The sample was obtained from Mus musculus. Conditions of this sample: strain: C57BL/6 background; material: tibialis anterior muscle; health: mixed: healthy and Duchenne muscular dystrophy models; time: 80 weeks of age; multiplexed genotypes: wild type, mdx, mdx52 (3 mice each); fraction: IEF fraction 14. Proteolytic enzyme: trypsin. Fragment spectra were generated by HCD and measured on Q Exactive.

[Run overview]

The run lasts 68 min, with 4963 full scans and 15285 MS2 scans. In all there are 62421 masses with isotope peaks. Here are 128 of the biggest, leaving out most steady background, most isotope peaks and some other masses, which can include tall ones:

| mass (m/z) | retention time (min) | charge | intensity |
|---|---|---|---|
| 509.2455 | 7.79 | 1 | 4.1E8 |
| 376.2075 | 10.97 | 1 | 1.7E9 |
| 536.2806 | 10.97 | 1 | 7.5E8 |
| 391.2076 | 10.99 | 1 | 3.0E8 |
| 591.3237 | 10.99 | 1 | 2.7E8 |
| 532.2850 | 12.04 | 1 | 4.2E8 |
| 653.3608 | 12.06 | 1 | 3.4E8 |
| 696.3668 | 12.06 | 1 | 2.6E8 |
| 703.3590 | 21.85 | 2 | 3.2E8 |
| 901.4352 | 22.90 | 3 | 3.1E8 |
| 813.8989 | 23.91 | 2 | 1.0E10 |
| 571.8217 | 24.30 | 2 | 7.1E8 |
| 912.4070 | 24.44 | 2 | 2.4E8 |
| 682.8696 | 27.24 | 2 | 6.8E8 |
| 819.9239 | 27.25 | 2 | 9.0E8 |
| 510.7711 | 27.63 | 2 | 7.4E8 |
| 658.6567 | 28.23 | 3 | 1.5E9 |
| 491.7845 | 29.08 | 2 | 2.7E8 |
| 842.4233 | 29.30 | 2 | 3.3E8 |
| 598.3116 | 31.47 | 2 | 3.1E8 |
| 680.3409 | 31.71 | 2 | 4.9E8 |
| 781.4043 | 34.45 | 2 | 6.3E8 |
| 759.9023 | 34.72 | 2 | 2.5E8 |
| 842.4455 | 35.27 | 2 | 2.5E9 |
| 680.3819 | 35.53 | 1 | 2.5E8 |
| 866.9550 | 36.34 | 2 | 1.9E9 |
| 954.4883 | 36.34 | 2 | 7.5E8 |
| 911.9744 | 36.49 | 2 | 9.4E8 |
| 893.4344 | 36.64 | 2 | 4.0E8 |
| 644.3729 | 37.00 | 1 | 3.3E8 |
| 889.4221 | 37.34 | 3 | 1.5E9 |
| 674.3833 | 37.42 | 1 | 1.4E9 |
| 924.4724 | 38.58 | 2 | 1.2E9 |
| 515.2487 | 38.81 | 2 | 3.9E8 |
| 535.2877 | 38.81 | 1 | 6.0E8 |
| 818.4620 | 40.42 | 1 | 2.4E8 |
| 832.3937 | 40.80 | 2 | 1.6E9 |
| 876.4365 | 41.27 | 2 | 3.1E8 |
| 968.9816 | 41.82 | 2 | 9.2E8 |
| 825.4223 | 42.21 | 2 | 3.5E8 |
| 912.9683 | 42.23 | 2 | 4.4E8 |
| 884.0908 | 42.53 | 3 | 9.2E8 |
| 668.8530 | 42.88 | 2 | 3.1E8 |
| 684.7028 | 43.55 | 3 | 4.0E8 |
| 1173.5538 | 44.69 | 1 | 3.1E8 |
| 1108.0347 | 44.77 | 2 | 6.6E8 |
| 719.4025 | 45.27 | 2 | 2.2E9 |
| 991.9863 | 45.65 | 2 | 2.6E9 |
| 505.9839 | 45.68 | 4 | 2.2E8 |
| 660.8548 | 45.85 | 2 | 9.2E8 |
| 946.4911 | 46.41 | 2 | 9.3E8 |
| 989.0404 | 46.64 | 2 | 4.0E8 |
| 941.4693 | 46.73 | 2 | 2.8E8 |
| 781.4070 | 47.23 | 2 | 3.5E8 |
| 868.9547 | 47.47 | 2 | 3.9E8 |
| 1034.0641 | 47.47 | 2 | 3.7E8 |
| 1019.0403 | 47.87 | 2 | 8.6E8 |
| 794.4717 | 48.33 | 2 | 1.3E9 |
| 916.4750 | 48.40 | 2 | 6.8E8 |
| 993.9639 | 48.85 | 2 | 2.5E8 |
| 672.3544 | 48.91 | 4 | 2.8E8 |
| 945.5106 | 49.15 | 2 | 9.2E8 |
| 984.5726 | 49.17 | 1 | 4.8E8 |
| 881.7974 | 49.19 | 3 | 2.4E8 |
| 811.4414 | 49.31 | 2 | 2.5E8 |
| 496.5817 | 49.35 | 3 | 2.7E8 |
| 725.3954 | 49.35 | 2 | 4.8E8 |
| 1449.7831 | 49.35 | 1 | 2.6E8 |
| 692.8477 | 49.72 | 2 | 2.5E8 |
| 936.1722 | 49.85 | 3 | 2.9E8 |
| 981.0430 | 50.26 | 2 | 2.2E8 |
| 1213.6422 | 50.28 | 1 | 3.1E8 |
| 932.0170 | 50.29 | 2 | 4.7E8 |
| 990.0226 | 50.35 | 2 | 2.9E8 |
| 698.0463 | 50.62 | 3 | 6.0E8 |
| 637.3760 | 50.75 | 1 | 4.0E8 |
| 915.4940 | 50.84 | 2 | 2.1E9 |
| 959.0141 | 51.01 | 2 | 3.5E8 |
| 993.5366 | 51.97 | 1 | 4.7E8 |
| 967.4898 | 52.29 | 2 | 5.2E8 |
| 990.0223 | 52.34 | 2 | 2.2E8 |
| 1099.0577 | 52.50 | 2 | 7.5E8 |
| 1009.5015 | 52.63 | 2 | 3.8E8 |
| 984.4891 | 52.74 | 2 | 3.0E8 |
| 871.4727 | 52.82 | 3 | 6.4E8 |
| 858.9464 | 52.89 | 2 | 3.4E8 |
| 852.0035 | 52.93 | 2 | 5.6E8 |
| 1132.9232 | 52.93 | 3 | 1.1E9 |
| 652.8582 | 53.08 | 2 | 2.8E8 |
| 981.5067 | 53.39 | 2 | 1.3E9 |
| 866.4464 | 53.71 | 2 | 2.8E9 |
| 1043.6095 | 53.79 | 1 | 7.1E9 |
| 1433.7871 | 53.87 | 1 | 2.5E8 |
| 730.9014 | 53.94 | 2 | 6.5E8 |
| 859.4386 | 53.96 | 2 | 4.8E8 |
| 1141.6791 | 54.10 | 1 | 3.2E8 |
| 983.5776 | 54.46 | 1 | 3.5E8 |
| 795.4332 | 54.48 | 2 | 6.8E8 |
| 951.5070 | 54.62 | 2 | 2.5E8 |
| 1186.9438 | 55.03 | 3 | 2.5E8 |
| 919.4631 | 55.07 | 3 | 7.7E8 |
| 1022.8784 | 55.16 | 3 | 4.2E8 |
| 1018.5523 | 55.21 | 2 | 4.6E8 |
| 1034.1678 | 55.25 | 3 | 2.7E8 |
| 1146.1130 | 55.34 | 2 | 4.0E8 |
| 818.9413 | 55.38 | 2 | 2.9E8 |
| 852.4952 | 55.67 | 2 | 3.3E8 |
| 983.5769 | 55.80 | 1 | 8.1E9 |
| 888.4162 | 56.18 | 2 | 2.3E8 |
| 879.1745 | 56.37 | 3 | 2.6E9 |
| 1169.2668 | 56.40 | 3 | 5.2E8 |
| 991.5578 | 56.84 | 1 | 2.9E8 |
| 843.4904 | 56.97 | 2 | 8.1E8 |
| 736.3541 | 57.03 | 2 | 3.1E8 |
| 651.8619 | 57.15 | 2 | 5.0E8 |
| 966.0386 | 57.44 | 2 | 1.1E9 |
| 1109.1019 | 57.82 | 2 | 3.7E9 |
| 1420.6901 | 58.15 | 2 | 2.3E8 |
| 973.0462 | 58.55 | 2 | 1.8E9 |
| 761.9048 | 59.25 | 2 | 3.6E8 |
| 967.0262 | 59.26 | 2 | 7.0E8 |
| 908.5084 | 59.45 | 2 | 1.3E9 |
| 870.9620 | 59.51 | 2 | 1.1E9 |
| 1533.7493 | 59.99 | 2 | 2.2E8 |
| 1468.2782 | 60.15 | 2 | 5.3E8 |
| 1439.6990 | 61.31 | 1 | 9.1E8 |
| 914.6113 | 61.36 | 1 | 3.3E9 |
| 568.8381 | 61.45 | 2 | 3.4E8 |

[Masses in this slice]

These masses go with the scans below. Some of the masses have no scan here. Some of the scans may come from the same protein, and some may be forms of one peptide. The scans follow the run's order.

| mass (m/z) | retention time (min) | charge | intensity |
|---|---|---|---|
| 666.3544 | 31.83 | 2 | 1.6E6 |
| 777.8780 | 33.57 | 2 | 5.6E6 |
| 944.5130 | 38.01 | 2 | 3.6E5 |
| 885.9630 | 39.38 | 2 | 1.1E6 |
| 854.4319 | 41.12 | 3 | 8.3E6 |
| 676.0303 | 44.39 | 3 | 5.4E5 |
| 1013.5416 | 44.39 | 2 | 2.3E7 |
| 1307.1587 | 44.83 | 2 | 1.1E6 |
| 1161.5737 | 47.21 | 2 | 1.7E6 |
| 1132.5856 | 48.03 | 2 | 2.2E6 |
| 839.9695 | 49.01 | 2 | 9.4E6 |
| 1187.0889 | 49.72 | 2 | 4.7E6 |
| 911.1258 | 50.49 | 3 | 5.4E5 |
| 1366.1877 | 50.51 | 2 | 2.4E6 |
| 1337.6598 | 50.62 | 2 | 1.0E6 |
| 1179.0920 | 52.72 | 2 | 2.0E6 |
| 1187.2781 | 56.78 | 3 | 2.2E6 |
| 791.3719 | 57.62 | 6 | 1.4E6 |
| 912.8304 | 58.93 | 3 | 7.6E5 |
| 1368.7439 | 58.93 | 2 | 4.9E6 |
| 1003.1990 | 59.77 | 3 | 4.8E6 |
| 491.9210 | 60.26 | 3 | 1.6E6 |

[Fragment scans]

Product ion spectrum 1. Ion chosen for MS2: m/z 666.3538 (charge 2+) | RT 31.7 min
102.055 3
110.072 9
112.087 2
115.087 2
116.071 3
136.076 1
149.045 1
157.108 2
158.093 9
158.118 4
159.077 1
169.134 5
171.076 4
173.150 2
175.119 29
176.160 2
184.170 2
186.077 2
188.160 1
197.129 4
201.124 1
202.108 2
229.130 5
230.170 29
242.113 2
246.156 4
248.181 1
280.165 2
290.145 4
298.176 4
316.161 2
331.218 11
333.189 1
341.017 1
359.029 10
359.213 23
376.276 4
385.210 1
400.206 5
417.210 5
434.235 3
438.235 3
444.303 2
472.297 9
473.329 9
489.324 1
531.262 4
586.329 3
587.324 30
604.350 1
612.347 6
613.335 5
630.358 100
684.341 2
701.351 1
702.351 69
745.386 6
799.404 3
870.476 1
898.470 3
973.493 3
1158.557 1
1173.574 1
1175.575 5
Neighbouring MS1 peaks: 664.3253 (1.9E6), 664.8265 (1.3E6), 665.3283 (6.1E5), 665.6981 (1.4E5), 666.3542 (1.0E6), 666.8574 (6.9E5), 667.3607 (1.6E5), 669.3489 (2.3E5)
What each peak is: 102.055 is imm(E), 112.087 is imm(R-NH3), 157.108 is y1-H2O, 158.093 is y1-NH3, 159.077 is int. SA, 169.134 is int. PV-CO, 175.119 is y1, 197.129 is int. PV, 201.124 is int. VT, 229.130 is y2-NH3, 230.170 is cleaved tag, 246.156 is y2, 280.165 is int. PVT-H2O, 298.176 is int. PVT, 316.161 is y3-NH3, 331.218 is a1, 333.189 is y3, 359.213 is b1, 385.210 is int. PVTS, 417.210 is y4-NH3, 434.235 is y4, 444.303 is a2, 472.297 is b2, 587.324 is b3, 612.347 is y6-H2O, 613.335 is y6-NH3, 630.358 is y6, 684.341 is b4-H2O, 702.351 is b4, 745.386 is y7, 799.404 is b5, 870.476 is a6, 898.470 is b6, 973.493 is y9
Suggested sequence: [TMT6plex]-ELDDPVTSAR (very high, 99%)
From: Arf-GAP with Rho-GAP domain, ANK repeat and PH domain-containing protein 3 (Arap3, Q8R5G7)

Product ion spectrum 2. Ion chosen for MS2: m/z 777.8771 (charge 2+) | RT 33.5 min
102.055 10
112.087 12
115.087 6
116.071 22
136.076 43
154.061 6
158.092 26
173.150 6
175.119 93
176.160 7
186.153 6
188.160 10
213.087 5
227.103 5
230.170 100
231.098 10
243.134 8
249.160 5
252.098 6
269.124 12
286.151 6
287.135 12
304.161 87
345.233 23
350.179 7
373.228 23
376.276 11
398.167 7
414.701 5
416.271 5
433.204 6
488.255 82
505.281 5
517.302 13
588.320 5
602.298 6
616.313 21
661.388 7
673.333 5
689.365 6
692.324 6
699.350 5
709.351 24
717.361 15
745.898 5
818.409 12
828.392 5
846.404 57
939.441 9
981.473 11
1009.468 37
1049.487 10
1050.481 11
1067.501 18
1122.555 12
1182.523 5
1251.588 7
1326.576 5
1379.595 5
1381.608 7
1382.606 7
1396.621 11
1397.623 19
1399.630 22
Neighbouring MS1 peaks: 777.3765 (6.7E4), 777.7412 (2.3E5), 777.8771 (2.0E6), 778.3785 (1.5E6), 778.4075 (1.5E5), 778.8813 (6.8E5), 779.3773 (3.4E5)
What each peak is: 102.055 is imm(E), 112.087 is imm(R-NH3), 136.076 is imm(Y), 158.092 is y1-NH3, 175.119 is y1, 213.087 is int. TE-H2O, 230.170 is cleaved tag, 231.098 is int. TE, 243.134 is int. LE, 286.151 is y2-H2O, 287.135 is y2-NH3, 304.161 is y2, 345.233 is a1, 373.228 is b1, 433.204 is y3, 488.255 is b2, 588.320 is a3, 616.313 is b3, 689.365 is a4, 692.324 is y5-NH3, 699.350 is b4-H2O, 709.351 is y5, 717.361 is b4, 818.409 is a5, 828.392 is b5-H2O, 846.404 is b5, 939.441 is y7, 981.473 is a6, 1009.468 is b6, 1049.487 is y8-H2O, 1050.481 is y8-NH3, 1067.501 is y8, 1122.555 is b7, 1182.523 is y9, 1251.588 is b8
Suggested sequence: [TMT6plex]-E[Methyl]DQTEYLEER (high, 90%)
From: Heat shock protein HSP 90-beta (Hsp90ab1, P11499) (or a close relative)

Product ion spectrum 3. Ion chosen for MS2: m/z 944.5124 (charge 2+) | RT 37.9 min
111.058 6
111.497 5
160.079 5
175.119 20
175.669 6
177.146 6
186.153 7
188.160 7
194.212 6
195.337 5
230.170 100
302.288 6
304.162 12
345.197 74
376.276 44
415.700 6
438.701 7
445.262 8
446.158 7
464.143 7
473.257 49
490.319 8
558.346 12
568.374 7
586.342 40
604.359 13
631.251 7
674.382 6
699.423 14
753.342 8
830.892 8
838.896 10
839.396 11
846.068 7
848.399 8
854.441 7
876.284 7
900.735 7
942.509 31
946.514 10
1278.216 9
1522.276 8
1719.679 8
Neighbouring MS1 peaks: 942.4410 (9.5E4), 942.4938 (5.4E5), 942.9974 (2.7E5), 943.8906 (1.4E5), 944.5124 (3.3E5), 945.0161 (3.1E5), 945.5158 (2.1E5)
What each peak is: 230.170 is cleaved tag, 345.197 is b1, 376.276 is y1, 445.262 is a2, 473.257 is b2, 490.319 is y2, 558.346 is a3, 586.342 is b3, 604.359 is y3, 699.423 is b4, 942.509 is b6, 946.514 is y7
Suggested sequence: [TMT6plex]-DQLIQDAAAENNK[TMT6plex] (very high, 99%)
From: Golgb1 protein (Golgb1, B2RWW2)

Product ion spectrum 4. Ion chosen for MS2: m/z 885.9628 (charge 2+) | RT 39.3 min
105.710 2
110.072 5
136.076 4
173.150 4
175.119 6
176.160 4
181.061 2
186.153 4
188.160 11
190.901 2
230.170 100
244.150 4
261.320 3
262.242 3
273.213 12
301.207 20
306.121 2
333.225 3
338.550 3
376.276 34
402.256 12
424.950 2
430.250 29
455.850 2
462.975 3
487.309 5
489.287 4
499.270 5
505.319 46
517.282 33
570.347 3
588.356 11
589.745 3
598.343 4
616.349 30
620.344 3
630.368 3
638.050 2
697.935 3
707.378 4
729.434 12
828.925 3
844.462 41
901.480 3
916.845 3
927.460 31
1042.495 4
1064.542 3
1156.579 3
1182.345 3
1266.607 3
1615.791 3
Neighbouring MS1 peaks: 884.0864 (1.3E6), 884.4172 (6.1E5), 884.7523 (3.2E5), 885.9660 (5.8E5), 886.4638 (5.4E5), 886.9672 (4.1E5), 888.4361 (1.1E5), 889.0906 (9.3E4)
What each peak is: 136.076 is imm(Y), 230.170 is cleaved tag, 273.213 is a1, 301.207 is b1, 376.276 is y1, 402.256 is a2, 430.250 is b2, 487.309 is y2-H2O, 489.287 is a3, 499.270 is b3-H2O, 505.319 is y2, 517.282 is b3, 588.356 is a4, 598.343 is b4-H2O, 616.349 is b4, 620.344 is y3, 707.378 is y4, 729.434 is b5, 844.462 is b6, 901.480 is b7, 927.460 is y6, 1042.495 is y7, 1064.542 is b8, 1266.607 is b10
Suggested sequence: [TMT6plex]-AESVIDGYSDEK[TMT6plex] (very high, 99%)
From: A-kinase anchor protein 9 (Akap9, Q70FJ1)

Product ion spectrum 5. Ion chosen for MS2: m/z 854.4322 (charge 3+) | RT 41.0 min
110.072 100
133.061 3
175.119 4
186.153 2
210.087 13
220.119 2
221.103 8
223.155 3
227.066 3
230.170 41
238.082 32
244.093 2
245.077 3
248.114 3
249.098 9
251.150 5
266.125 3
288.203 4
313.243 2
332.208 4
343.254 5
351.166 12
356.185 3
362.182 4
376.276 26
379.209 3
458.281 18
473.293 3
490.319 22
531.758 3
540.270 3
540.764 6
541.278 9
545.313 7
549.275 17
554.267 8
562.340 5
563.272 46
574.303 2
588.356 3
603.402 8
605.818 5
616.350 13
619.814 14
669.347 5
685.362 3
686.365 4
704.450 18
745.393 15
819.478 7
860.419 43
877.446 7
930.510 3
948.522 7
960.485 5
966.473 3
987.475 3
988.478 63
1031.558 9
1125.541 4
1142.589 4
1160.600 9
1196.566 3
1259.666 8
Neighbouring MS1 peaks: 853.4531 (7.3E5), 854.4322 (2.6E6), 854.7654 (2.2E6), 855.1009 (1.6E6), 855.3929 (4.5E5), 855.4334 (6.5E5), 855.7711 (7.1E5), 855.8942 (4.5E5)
What each peak is: 110.072 is imm(H), 223.155 is int. HL-CO, 227.066 is int. ED-H2O, 230.170 is cleaved tag, 244.093 is int. DQ, 245.077 is int. ED, 251.150 is int. HL, 266.125 is int. QH, 343.254 is b1, 376.276 is y1, 379.209 is int. QHL, 458.281 is b2, 473.293 is y2-NH3, 490.319 is y2, 545.313 is b3, 554.267 is b8-H2O++, 563.272 is b8++, 588.356 is a4, 603.402 is y3, 616.350 is b4, 619.814 is b9++, 669.347 is b10++, 704.450 is y4, 745.393 is b5, 819.478 is y5, 860.419 is b6, 930.510 is y6-H2O, 948.522 is y6, 960.485 is a7, 988.478 is b7, 1031.558 is y7-CH4SO, 1125.541 is b8, 1160.600 is y8-CH4SO, 1259.666 is y9-CH4SO
Suggested sequence: [TMT6plex]-LDSAEDQHLVEM[Oxidation]EDTLNK[TMT6plex] (very high, 99%)
From: CAP-Gly domain-containing linker protein 1 (Clip1, Q922J3)

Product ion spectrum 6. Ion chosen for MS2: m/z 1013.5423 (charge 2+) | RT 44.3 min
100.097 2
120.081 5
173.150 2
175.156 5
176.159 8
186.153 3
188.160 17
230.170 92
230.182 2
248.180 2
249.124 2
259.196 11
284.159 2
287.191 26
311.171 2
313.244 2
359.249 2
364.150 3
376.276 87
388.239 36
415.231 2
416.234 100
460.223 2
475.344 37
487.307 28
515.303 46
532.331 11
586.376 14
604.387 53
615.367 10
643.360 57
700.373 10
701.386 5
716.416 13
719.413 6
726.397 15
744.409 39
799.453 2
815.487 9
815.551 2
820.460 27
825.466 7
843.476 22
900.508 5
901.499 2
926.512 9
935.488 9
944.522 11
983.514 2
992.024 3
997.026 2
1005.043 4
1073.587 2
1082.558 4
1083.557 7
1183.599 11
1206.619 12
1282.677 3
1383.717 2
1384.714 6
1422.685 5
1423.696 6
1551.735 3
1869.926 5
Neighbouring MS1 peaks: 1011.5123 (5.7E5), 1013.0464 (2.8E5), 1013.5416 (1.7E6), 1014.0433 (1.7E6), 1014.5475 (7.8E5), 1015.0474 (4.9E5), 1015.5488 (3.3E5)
What each peak is: 120.081 is imm(F), 230.170 is cleaved tag, 249.124 is int. TF, 259.196 is a1, 287.191 is b1, 359.249 is y1-NH3, 364.150 is int. TFD, 376.276 is y1, 388.239 is a2, 416.234 is b2, 475.344 is y2, 487.307 is a3, 515.303 is b3, 586.376 is y3-H2O, 604.387 is y3, 615.367 is a4, 643.360 is b4, 716.416 is a5, 719.413 is y4, 726.397 is b5-H2O, 744.409 is b5, 815.487 is a6, 820.460 is y5, 825.466 is b6-H2O, 843.476 is b6, 926.512 is b7-H2O, 935.488 is y6, 944.522 is b7, 1073.587 is b8-H2O, 1082.558 is y7, 1183.599 is y8, 1206.619 is b9, 1282.677 is y9, 1383.717 is y10, 1422.685 is b11, 1423.696 is b11 iso1, 1551.735 is b12
Suggested sequence: [TMT6plex]-GEVQTVTFDTDEVK[TMT6plex] (very high, 99%)
From: Collagen alpha-1(XII) chain (Col12a1, Q60847)

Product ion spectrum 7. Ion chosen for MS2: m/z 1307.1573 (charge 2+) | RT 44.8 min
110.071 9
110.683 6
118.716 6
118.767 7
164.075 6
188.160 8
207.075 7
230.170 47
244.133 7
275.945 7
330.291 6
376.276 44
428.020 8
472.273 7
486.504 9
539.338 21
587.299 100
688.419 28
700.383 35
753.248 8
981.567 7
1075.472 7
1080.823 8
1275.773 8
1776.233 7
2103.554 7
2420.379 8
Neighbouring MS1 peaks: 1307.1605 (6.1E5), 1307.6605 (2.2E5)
What each peak is: 230.170 is cleaved tag, 376.276 is y1, 472.273 is b3, 539.338 is y2, 587.299 is b4, 700.383 is b5, 981.567 is y6
Suggested sequence: [TMT6plex]-AGNDLIESSEGEEASNLQYK[TMT6plex] with an M+1 precursor (high, 90%)
From: Dystonin (Dst, Q91ZU6)

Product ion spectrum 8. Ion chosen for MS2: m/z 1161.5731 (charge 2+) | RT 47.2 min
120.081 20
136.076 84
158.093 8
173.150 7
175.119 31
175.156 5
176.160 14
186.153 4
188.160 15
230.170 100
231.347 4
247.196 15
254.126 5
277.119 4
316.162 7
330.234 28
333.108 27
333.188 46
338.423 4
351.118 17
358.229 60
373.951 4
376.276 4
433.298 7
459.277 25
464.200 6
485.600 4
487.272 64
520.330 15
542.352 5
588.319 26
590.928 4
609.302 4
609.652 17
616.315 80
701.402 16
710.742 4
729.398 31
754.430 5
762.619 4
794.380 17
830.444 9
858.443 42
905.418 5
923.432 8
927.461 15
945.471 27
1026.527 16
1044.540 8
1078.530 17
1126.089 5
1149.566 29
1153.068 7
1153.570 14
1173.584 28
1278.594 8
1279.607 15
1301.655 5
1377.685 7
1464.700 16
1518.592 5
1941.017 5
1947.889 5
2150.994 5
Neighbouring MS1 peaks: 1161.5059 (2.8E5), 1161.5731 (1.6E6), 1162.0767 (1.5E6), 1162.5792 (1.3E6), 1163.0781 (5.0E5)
What each peak is: 120.081 is imm(F), 158.093 is y1-NH3, 175.119 is y1, 230.170 is cleaved tag, 277.119 is int. FE, 316.162 is y3-NH3, 330.234 is a1, 333.188 is y3, 358.229 is b1, 459.277 is a2, 487.272 is b2, 588.319 is a3, 609.302 is y5, 616.315 is b3, 701.402 is a4, 729.398 is b4, 794.380 is y8, 830.444 is a5, 858.443 is b5, 905.418 is y9-NH3, 927.461 is b6-H2O, 945.471 is b6, 1026.527 is b7-H2O, 1044.540 is b7, 1078.530 is y11, 1149.566 is y12, 1153.068 is precursor-NH3++, 1153.570 is precursor-NH3++ iso1, 1173.584 is b8, 1377.685 is y14, 1464.700 is y15, 1947.889 is y19-NH3
Suggested sequence: [TMT6plex]-QEELESVEAGVQGGAFEGTR (very high, 99%)
From: EH domain-containing protein 2 (Ehd2, Q8BH64)

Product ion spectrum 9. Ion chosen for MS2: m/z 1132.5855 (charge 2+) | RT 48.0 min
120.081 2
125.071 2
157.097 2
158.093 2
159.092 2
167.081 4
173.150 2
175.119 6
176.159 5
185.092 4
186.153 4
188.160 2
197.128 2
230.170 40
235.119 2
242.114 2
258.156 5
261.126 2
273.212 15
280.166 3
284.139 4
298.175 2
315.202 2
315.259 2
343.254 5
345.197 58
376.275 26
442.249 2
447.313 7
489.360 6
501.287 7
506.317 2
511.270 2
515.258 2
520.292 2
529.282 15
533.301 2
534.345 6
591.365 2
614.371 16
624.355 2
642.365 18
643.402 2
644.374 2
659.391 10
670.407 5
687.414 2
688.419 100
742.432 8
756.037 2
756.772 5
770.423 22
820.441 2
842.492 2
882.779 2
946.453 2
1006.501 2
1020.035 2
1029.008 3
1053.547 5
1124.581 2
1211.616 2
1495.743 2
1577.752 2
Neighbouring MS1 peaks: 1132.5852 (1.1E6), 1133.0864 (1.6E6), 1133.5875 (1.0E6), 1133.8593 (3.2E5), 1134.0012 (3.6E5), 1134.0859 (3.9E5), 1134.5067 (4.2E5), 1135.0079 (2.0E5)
What each peak is: 157.097 is int. PS-CO, 159.092 is imm(W), 167.081 is int. PS-H2O, 185.092 is int. PS, 230.170 is cleaved tag, 242.114 is int. PGS, 280.166 is int. PSL-H2O, 284.139 is int. PW, 298.175 is int. PSL, 345.197 is b1, 376.275 is y1, 442.249 is b2, 447.313 is y2, 501.287 is a3, 511.270 is b3-H2O, 529.282 is b3, 534.345 is y3, 591.365 is y4, 614.371 is a4, 624.355 is b4-H2O, 642.365 is b4, 670.407 is y5-H2O, 688.419 is y5, 742.432 is a5, 770.423 is b5, 1053.547 is b7, 1124.581 is y9, 1211.616 is b9
Suggested sequence: [TMT6plex]-DPSLQPWSASYDPGSAK[TMT6plex] (very high, 99%)
From: Carbonic anhydrase 3 (Ca3, P16015)

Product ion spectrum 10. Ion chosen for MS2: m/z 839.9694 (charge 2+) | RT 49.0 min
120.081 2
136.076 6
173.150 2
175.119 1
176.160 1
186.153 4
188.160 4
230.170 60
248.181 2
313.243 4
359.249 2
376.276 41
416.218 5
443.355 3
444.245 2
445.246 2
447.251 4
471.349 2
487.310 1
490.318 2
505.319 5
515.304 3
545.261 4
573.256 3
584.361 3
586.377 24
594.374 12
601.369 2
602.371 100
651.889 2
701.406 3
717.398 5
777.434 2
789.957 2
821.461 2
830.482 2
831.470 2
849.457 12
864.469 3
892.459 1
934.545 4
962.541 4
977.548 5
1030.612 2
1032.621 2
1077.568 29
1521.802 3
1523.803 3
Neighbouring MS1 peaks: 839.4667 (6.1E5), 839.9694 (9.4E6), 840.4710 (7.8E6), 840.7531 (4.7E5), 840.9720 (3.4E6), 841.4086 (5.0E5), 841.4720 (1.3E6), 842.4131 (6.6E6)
What each peak is: 136.076 is imm(Y), 230.170 is cleaved tag, 359.249 is y1-NH3, 376.276 is y1, 487.310 is y2-H2O, 505.319 is y2, 584.361 is y3-H2O, 602.371 is y3, 717.398 is y4, 821.461 is a4, 830.482 is y5, 849.457 is b4, 934.545 is a5, 962.541 is b5, 1077.568 is b6
Suggested sequence: [TMT6plex]-LYDK[Succinyl]IDPEK[TMT6plex] (high, 90%)
From: Acyl carrier protein, mitochondrial (Ndufab1, Q9CR21)

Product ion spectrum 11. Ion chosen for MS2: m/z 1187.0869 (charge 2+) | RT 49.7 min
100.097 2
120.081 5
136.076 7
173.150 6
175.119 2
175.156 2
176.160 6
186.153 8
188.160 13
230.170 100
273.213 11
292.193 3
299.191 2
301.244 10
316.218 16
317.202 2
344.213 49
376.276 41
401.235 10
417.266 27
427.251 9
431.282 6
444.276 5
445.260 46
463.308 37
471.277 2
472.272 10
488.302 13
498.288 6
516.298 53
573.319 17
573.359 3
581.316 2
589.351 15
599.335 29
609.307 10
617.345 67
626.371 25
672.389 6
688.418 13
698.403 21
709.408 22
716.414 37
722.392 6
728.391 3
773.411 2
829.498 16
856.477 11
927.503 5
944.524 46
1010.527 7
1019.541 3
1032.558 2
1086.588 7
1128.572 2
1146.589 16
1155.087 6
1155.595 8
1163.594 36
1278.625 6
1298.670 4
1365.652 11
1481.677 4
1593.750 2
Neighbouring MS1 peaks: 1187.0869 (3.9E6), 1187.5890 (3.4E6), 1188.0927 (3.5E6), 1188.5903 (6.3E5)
What each peak is: 120.081 is imm(F), 136.076 is imm(Y), 230.170 is cleaved tag, 316.218 is a1, 344.213 is b1, 376.276 is y1, 417.266 is a2, 427.251 is b2-H2O, 445.260 is b2, 463.308 is y2, 488.302 is a3, 498.288 is b3-H2O, 516.298 is b3, 589.351 is a4, 599.335 is b4-H2O, 617.345 is b4, 626.371 is y3, 688.418 is a5, 698.403 is b5-H2O, 709.408 is y4-CH4SO, 716.414 is b5, 773.411 is y4, 829.498 is b6, 856.477 is y5-CH4SO, 927.503 is b7-NH3, 944.524 is b7, 1019.541 is y6-CH4SO, 1128.572 is b9-H2O, 1146.589 is b9, 1155.087 is precursor-CH4SO++, 1155.595 is precursor-CH4SO++ iso1, 1163.594 is y8-CH4SO, 1278.625 is y9-CH4SO, 1365.652 is y10-CH4SO
Suggested sequence: [TMT6plex]-NTATVLDSDGSYFM[Oxidation]YSK[TMT6plex] (very high, 99%)
From: Ig gamma-2A chain C region secreted form (P01864)

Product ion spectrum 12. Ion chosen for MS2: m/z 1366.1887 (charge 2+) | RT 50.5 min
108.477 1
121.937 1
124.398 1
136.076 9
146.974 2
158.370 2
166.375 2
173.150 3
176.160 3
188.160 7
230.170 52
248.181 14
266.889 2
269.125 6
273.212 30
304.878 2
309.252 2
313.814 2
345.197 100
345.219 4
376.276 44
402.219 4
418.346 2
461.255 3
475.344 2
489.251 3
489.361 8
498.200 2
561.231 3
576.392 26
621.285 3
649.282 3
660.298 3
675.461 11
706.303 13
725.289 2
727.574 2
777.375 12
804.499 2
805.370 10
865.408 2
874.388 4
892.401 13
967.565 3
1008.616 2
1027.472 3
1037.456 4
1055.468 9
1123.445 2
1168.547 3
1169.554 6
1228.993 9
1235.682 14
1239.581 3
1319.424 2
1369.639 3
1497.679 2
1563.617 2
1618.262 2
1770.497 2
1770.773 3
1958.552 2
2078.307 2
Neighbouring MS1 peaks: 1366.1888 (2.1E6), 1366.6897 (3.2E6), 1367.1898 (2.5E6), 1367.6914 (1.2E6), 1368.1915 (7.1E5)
What each peak is: 136.076 is imm(Y), 230.170 is cleaved tag, 269.125 is int. PGN, 345.197 is b1, 376.276 is y1, 402.219 is b2, 461.255 is a3, 489.251 is b3, 489.361 is y2, 561.231 is int. PGNYE, 576.392 is y3, 621.285 is a4, 649.282 is b4, 660.298 is int. PGNYEV, 675.461 is y4, 706.303 is b5, 777.375 is a6, 804.499 is y5, 805.370 is b6, 874.388 is b7-H2O, 892.401 is b7, 967.565 is y6, 1027.472 is a8, 1037.456 is b8-H2O, 1055.468 is b8, 1168.547 is b9, 1235.682 is y9, 1239.581 is b10
Suggested sequence: [TMT6plex]-N[Deamidated]GSC[Carbamidomethyl]GVSYIAQEPGNYEVSIK[TMT6plex] (very high, 99%)
From: Filamin-B (Flnb, Q80X90)

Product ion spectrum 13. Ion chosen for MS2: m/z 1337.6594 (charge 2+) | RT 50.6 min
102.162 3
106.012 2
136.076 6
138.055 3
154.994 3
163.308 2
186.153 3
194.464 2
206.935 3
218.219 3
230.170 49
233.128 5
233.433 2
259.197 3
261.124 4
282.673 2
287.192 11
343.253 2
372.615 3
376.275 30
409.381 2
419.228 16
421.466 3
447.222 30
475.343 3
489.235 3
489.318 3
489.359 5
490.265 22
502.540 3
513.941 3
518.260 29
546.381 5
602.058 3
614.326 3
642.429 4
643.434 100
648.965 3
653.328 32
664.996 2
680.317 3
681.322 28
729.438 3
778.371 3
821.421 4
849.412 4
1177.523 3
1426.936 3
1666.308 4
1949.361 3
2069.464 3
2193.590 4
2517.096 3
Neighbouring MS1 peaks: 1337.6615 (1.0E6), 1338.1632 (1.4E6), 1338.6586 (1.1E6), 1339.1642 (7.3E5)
What each peak is: 136.076 is imm(Y), 230.170 is cleaved tag, 233.128 is int. YP-CO, 259.197 is a1, 261.124 is int. YP, 287.192 is b1, 376.275 is y1, 419.228 is a2, 447.222 is b2, 489.235 is int. PYLD, 489.359 is y2, 490.265 is a3, 518.260 is b3, 546.381 is y3, 643.434 is y4, 653.328 is a4, 681.322 is b4, 778.371 is b5, 821.421 is a6, 849.412 is b6
Suggested sequence: [TMT6plex]-GC[Carbamidomethyl]AYPAPYLDEYGETDPGLK[TMT6plex] (very high, 99%)
From: E3 ubiquitin-protein ligase UBR1 (Ubr1, O70481)

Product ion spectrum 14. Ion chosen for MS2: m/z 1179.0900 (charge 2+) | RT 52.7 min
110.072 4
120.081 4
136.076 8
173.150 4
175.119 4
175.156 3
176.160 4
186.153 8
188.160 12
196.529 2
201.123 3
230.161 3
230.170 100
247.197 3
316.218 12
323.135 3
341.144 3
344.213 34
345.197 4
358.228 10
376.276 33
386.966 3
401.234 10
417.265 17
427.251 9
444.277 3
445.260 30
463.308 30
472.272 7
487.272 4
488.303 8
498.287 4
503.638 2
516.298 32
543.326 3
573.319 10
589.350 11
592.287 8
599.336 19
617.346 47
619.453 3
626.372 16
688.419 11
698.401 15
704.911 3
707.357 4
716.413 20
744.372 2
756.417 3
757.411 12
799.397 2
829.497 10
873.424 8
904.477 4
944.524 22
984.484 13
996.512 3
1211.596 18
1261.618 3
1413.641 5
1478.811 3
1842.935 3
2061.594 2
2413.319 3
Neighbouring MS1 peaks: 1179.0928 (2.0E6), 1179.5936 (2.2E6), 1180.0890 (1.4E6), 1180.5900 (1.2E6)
Relative to scan 11, this peptide measures about 15.99 Da lighter. The peaks in common include that scan's b3, b4, b5, b6, b7, y1, y2 and y3. Moved by the same mass: that scan's y4 to 757.411.
What each peak is: 120.081 is imm(F), 136.076 is imm(Y), 201.123 is int. TV, 230.170 is cleaved tag, 316.218 is a1, 344.213 is b1, 376.276 is y1, 417.265 is a2, 427.251 is b2-H2O, 445.260 is b2, 463.308 is y2, 488.303 is a3, 498.287 is b3-H2O, 516.298 is b3, 589.350 is a4, 599.336 is b4-H2O, 617.346 is b4, 626.372 is y3, 688.419 is a5, 698.401 is b5-H2O, 716.413 is b5, 757.411 is y4, 829.497 is b6, 904.477 is y5, 944.524 is b7, 1211.596 is y8
Suggested sequence: [TMT6plex]-NTATVLDSDGSYFMYSK[TMT6plex] (very high, 99%)
From: Ig gamma-2A chain C region secreted form (P01864)

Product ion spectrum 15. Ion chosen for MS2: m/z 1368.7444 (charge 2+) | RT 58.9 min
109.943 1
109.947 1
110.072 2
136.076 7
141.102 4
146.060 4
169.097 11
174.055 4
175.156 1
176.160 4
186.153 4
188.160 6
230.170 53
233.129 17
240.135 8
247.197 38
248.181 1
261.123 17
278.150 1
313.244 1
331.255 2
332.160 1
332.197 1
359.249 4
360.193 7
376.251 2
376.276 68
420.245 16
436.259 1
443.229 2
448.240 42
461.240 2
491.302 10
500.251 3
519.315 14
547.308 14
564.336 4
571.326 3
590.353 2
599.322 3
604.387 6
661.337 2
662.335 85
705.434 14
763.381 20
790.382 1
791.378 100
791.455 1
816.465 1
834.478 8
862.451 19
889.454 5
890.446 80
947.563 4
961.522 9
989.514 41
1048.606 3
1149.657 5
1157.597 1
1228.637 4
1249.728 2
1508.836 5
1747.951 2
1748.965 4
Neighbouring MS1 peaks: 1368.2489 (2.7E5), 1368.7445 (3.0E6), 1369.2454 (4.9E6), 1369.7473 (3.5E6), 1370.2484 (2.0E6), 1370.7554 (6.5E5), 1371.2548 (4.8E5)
What each peak is: 136.076 is imm(Y), 141.102 is int. PA-CO, 169.097 is int. PA, 230.170 is cleaved tag, 233.129 is int. PY-CO, 240.135 is int. PAA, 261.123 is int. PY, 332.160 is int. APY, 359.249 is y1-NH3, 360.193 is int. PYV, 376.276 is y1, 420.245 is a1, 448.240 is b1, 461.240 is int. PYVT, 491.302 is y2, 500.251 is int. PAAPY, 519.315 is a2, 547.308 is b2, 599.322 is int. PAAPYV, 604.387 is y3, 662.335 is b3, 705.434 is y4, 763.381 is a4, 791.378 is b4, 816.465 is y5-H2O, 834.478 is y5, 862.451 is a5, 890.446 is b5, 947.563 is y6, 961.522 is a6, 989.514 is b6, 1048.606 is y7, 1149.657 is y8, 1157.597 is b8, 1228.637 is b9, 1508.836 is y11
Suggested sequence: [TMT6plex]-W[Dioxidation]VDEVVPAAPYVTTLETLDK[TMT6plex] (high, 90%)
From: Ethanolamine-phosphate cytidylyltransferase (Pcyt2, Q922E4)

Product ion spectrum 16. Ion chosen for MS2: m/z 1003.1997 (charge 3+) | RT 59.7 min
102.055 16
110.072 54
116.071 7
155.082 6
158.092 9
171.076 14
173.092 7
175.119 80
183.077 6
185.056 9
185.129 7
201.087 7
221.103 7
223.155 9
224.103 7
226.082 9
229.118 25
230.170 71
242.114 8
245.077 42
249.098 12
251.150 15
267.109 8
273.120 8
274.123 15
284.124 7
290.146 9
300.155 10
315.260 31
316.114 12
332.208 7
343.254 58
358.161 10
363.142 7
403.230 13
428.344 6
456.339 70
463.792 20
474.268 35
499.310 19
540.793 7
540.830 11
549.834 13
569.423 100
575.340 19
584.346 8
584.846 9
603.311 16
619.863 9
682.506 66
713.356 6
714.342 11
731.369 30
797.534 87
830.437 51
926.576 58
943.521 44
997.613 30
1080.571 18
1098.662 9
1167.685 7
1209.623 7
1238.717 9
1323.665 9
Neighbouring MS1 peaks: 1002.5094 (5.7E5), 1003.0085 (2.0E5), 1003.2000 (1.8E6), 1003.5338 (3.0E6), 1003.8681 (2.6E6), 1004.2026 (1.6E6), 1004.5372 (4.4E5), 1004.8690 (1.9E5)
What each peak is: 102.055 is imm(E), 110.072 is imm(H), 155.082 is int. AT-H2O, 158.092 is y1-NH3, 173.092 is int. AT, 175.119 is y1, 183.077 is int. EA-H2O, 185.129 is int. AL, 201.087 is int. EA, 223.155 is int. HL-CO, 229.118 is int. LD, 230.170 is cleaved tag, 245.077 is int. DE, 249.098 is int. EH-H2O, 251.150 is int. HL, 267.109 is int. EH, 273.120 is y2-NH3, 290.146 is y2, 300.155 is int. ALD, 315.260 is a1, 316.114 is int. DEA, 343.254 is b1, 358.161 is int. LDE, 403.230 is y3, 428.344 is a2, 456.339 is b2, 474.268 is y4, 540.793 is y9++, 569.423 is b3, 603.311 is y5, 682.506 is b4, 713.356 is y6-H2O, 714.342 is y6-NH3, 731.369 is y6, 797.534 is b5, 830.437 is y7, 926.576 is b6, 943.521 is y8, 997.613 is b7, 1080.571 is y9, 1098.662 is b8, 1167.685 is b9-H2O, 1209.623 is y10, 1238.717 is b10-H2O, 1323.665 is y11
Suggested sequence: [TMT6plex]-ILLLDEATSALDAENEHLVQEALDR (very high, 99%)
From: ATP-binding cassette sub-family B member 10, mitochondrial (Abcb10, Q9JI39)

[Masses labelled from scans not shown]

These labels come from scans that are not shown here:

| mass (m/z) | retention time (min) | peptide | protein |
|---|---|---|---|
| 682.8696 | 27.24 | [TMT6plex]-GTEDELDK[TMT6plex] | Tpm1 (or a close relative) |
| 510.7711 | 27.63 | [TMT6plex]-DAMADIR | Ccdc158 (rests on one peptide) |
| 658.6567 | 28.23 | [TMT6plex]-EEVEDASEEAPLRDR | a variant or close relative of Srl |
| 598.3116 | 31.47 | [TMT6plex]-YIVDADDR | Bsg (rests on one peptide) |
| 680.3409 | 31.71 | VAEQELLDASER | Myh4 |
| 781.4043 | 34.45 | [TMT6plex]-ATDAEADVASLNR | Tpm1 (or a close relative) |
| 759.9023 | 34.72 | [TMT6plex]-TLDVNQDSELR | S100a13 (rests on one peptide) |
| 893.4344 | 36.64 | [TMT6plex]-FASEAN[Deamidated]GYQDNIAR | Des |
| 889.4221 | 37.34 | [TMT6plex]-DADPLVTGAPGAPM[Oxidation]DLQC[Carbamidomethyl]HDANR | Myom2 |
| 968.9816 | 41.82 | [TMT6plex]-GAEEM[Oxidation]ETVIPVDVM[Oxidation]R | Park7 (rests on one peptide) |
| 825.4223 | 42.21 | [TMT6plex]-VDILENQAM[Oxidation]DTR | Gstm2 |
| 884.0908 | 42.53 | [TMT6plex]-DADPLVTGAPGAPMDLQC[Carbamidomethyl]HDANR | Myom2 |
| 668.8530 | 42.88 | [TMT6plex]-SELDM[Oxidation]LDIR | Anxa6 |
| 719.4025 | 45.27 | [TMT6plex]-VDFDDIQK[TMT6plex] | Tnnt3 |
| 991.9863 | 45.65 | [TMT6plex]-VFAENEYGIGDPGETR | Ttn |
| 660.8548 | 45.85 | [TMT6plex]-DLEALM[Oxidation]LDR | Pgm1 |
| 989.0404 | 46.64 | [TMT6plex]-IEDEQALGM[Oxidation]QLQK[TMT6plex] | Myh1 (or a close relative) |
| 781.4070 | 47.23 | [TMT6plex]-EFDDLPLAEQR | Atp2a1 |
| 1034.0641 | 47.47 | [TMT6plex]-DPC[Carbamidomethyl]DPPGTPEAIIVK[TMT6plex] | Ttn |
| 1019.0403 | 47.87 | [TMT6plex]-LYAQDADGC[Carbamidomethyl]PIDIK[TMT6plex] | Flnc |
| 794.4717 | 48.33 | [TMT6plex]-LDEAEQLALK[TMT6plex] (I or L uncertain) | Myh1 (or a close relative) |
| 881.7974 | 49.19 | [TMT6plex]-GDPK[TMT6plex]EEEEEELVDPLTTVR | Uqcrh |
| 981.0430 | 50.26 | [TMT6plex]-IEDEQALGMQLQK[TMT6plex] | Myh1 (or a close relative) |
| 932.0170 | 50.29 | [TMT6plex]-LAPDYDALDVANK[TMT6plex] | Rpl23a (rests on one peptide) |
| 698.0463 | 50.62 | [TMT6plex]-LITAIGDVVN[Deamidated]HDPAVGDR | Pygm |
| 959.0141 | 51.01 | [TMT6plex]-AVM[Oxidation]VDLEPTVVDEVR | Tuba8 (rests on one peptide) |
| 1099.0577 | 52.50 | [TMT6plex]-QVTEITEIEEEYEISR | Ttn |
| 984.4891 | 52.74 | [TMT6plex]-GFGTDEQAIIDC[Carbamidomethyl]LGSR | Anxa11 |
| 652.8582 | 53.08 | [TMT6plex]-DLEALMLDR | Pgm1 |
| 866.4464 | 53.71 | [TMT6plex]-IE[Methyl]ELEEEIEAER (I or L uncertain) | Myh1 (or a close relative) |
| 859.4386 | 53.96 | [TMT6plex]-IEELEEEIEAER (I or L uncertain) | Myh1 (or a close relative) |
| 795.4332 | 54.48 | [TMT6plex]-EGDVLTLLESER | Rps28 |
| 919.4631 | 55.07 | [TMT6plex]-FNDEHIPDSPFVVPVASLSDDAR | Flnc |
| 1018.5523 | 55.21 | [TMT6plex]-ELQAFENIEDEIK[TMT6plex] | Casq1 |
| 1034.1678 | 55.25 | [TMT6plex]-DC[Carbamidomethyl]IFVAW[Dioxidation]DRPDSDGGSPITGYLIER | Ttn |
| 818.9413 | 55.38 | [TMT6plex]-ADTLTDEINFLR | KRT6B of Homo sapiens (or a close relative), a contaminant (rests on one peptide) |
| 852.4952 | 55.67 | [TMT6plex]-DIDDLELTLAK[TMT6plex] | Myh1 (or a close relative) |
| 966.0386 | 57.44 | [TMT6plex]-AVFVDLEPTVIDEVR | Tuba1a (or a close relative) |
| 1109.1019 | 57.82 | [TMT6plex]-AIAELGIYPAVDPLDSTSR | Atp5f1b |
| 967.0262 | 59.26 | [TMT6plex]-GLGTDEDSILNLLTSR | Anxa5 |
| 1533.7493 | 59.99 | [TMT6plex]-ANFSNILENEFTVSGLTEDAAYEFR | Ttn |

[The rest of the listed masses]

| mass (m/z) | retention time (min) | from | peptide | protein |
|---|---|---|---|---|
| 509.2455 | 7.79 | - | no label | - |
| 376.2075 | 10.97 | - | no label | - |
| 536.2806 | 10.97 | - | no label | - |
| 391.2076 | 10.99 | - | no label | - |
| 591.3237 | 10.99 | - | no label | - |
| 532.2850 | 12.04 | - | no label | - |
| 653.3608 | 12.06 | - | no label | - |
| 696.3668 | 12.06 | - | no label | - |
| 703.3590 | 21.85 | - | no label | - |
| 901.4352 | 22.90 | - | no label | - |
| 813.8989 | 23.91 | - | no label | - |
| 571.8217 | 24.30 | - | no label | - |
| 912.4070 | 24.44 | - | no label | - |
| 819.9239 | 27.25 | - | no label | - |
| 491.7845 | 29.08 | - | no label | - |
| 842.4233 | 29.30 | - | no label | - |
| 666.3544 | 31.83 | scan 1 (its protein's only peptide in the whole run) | [TMT6plex]-ELDDPVTSAR | Arap3 (rests on one peptide) |
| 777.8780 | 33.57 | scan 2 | [TMT6plex]-E[Methyl]DQTEYLEER | Hsp90ab1 (or a close relative) |
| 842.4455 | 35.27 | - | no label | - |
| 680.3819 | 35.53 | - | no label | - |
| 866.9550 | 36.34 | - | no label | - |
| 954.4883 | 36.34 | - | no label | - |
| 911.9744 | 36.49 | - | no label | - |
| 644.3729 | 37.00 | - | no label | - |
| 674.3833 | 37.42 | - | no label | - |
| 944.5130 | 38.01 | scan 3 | [TMT6plex]-DQLIQDAAAENNK[TMT6plex] | Golgb1 |
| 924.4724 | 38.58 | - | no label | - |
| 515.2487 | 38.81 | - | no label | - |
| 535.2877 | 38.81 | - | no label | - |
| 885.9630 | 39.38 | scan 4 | [TMT6plex]-AESVIDGYSDEK[TMT6plex] | Akap9 |
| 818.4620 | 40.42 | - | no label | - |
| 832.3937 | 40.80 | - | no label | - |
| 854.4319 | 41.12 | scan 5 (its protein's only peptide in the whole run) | [TMT6plex]-LDSAEDQHLVEM[Oxidation]EDTLNK[TMT6plex] | Clip1 (rests on one peptide) |
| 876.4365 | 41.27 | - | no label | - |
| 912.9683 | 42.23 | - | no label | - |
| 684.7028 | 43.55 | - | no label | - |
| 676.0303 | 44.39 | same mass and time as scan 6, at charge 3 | [TMT6plex]-GEVQTVTFDTDEVK[TMT6plex] | Col12a1 |
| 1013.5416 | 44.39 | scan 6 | [TMT6plex]-GEVQTVTFDTDEVK[TMT6plex] | Col12a1 |
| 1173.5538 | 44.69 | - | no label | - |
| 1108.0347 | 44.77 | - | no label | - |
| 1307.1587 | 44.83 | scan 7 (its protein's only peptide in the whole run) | [TMT6plex]-AGNDLIESSEGEEASNLQYK[TMT6plex] with an M+1 precursor | Dst (rests on one peptide) |
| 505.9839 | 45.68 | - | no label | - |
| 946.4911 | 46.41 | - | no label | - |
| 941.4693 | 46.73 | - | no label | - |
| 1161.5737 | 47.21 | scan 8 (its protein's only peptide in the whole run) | [TMT6plex]-QEELESVEAGVQGGAFEGTR | Ehd2 (rests on one peptide) |
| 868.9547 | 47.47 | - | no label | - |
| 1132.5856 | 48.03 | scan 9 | [TMT6plex]-DPSLQPWSASYDPGSAK[TMT6plex] | Ca3 |
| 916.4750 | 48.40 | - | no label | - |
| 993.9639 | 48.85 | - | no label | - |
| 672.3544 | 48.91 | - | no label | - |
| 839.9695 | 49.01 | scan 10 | [TMT6plex]-LYDK[Succinyl]IDPEK[TMT6plex] | Ndufab1 |
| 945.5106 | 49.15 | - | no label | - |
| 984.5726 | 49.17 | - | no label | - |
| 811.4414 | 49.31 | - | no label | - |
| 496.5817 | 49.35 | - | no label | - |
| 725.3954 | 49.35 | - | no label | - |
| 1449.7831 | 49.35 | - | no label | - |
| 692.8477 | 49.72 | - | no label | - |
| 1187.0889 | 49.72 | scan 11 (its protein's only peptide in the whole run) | [TMT6plex]-NTATVLDSDGSYFM[Oxidation]YSK[TMT6plex] | Ig gamma-2A chain C region secreted form (P01864) (rests on one peptide) |
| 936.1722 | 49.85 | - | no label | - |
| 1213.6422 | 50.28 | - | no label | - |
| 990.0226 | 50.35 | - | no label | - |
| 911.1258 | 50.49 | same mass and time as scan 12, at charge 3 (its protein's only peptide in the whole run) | [TMT6plex]-N[Deamidated]GSC[Carbamidomethyl]GVSYIAQEPGNYEVSIK[TMT6plex] | Flnb (rests on one peptide) |
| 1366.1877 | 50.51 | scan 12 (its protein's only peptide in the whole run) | [TMT6plex]-N[Deamidated]GSC[Carbamidomethyl]GVSYIAQEPGNYEVSIK[TMT6plex] | Flnb (rests on one peptide) |
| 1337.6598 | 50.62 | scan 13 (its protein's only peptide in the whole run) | [TMT6plex]-GC[Carbamidomethyl]AYPAPYLDEYGETDPGLK[TMT6plex] | Ubr1 (rests on one peptide) |
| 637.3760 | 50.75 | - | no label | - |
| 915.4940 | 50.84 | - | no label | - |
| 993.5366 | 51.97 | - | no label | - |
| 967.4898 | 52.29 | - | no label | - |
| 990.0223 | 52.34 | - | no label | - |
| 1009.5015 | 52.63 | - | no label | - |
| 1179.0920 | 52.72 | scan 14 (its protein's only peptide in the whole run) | [TMT6plex]-NTATVLDSDGSYFMYSK[TMT6plex] | Ig gamma-2A chain C region secreted form (P01864) (rests on one peptide) |
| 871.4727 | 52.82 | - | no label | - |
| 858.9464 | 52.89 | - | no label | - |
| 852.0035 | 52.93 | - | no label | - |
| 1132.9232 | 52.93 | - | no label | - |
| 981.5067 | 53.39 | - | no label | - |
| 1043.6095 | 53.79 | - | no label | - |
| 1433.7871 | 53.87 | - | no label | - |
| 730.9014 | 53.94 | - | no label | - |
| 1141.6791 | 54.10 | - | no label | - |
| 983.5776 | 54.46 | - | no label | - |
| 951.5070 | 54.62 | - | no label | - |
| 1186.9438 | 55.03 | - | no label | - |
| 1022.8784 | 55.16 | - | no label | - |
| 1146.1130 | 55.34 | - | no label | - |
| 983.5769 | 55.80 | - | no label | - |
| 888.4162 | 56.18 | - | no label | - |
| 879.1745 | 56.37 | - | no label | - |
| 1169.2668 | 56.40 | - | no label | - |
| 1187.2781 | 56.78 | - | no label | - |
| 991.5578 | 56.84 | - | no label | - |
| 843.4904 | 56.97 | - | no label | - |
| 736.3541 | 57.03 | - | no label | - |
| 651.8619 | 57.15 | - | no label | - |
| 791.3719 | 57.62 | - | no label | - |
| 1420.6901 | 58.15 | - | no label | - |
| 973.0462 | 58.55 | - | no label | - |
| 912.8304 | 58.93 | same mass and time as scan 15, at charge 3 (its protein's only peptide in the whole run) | [TMT6plex]-W[Dioxidation]VDEVVPAAPYVTTLETLDK[TMT6plex] | Pcyt2 (rests on one peptide) |
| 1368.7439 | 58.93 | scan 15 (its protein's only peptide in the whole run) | [TMT6plex]-W[Dioxidation]VDEVVPAAPYVTTLETLDK[TMT6plex] | Pcyt2 (rests on one peptide) |
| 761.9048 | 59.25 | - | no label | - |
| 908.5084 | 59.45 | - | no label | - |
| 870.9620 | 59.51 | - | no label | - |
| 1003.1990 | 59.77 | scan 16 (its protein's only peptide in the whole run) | [TMT6plex]-ILLLDEATSALDAENEHLVQEALDR | Abcb10 (rests on one peptide) |
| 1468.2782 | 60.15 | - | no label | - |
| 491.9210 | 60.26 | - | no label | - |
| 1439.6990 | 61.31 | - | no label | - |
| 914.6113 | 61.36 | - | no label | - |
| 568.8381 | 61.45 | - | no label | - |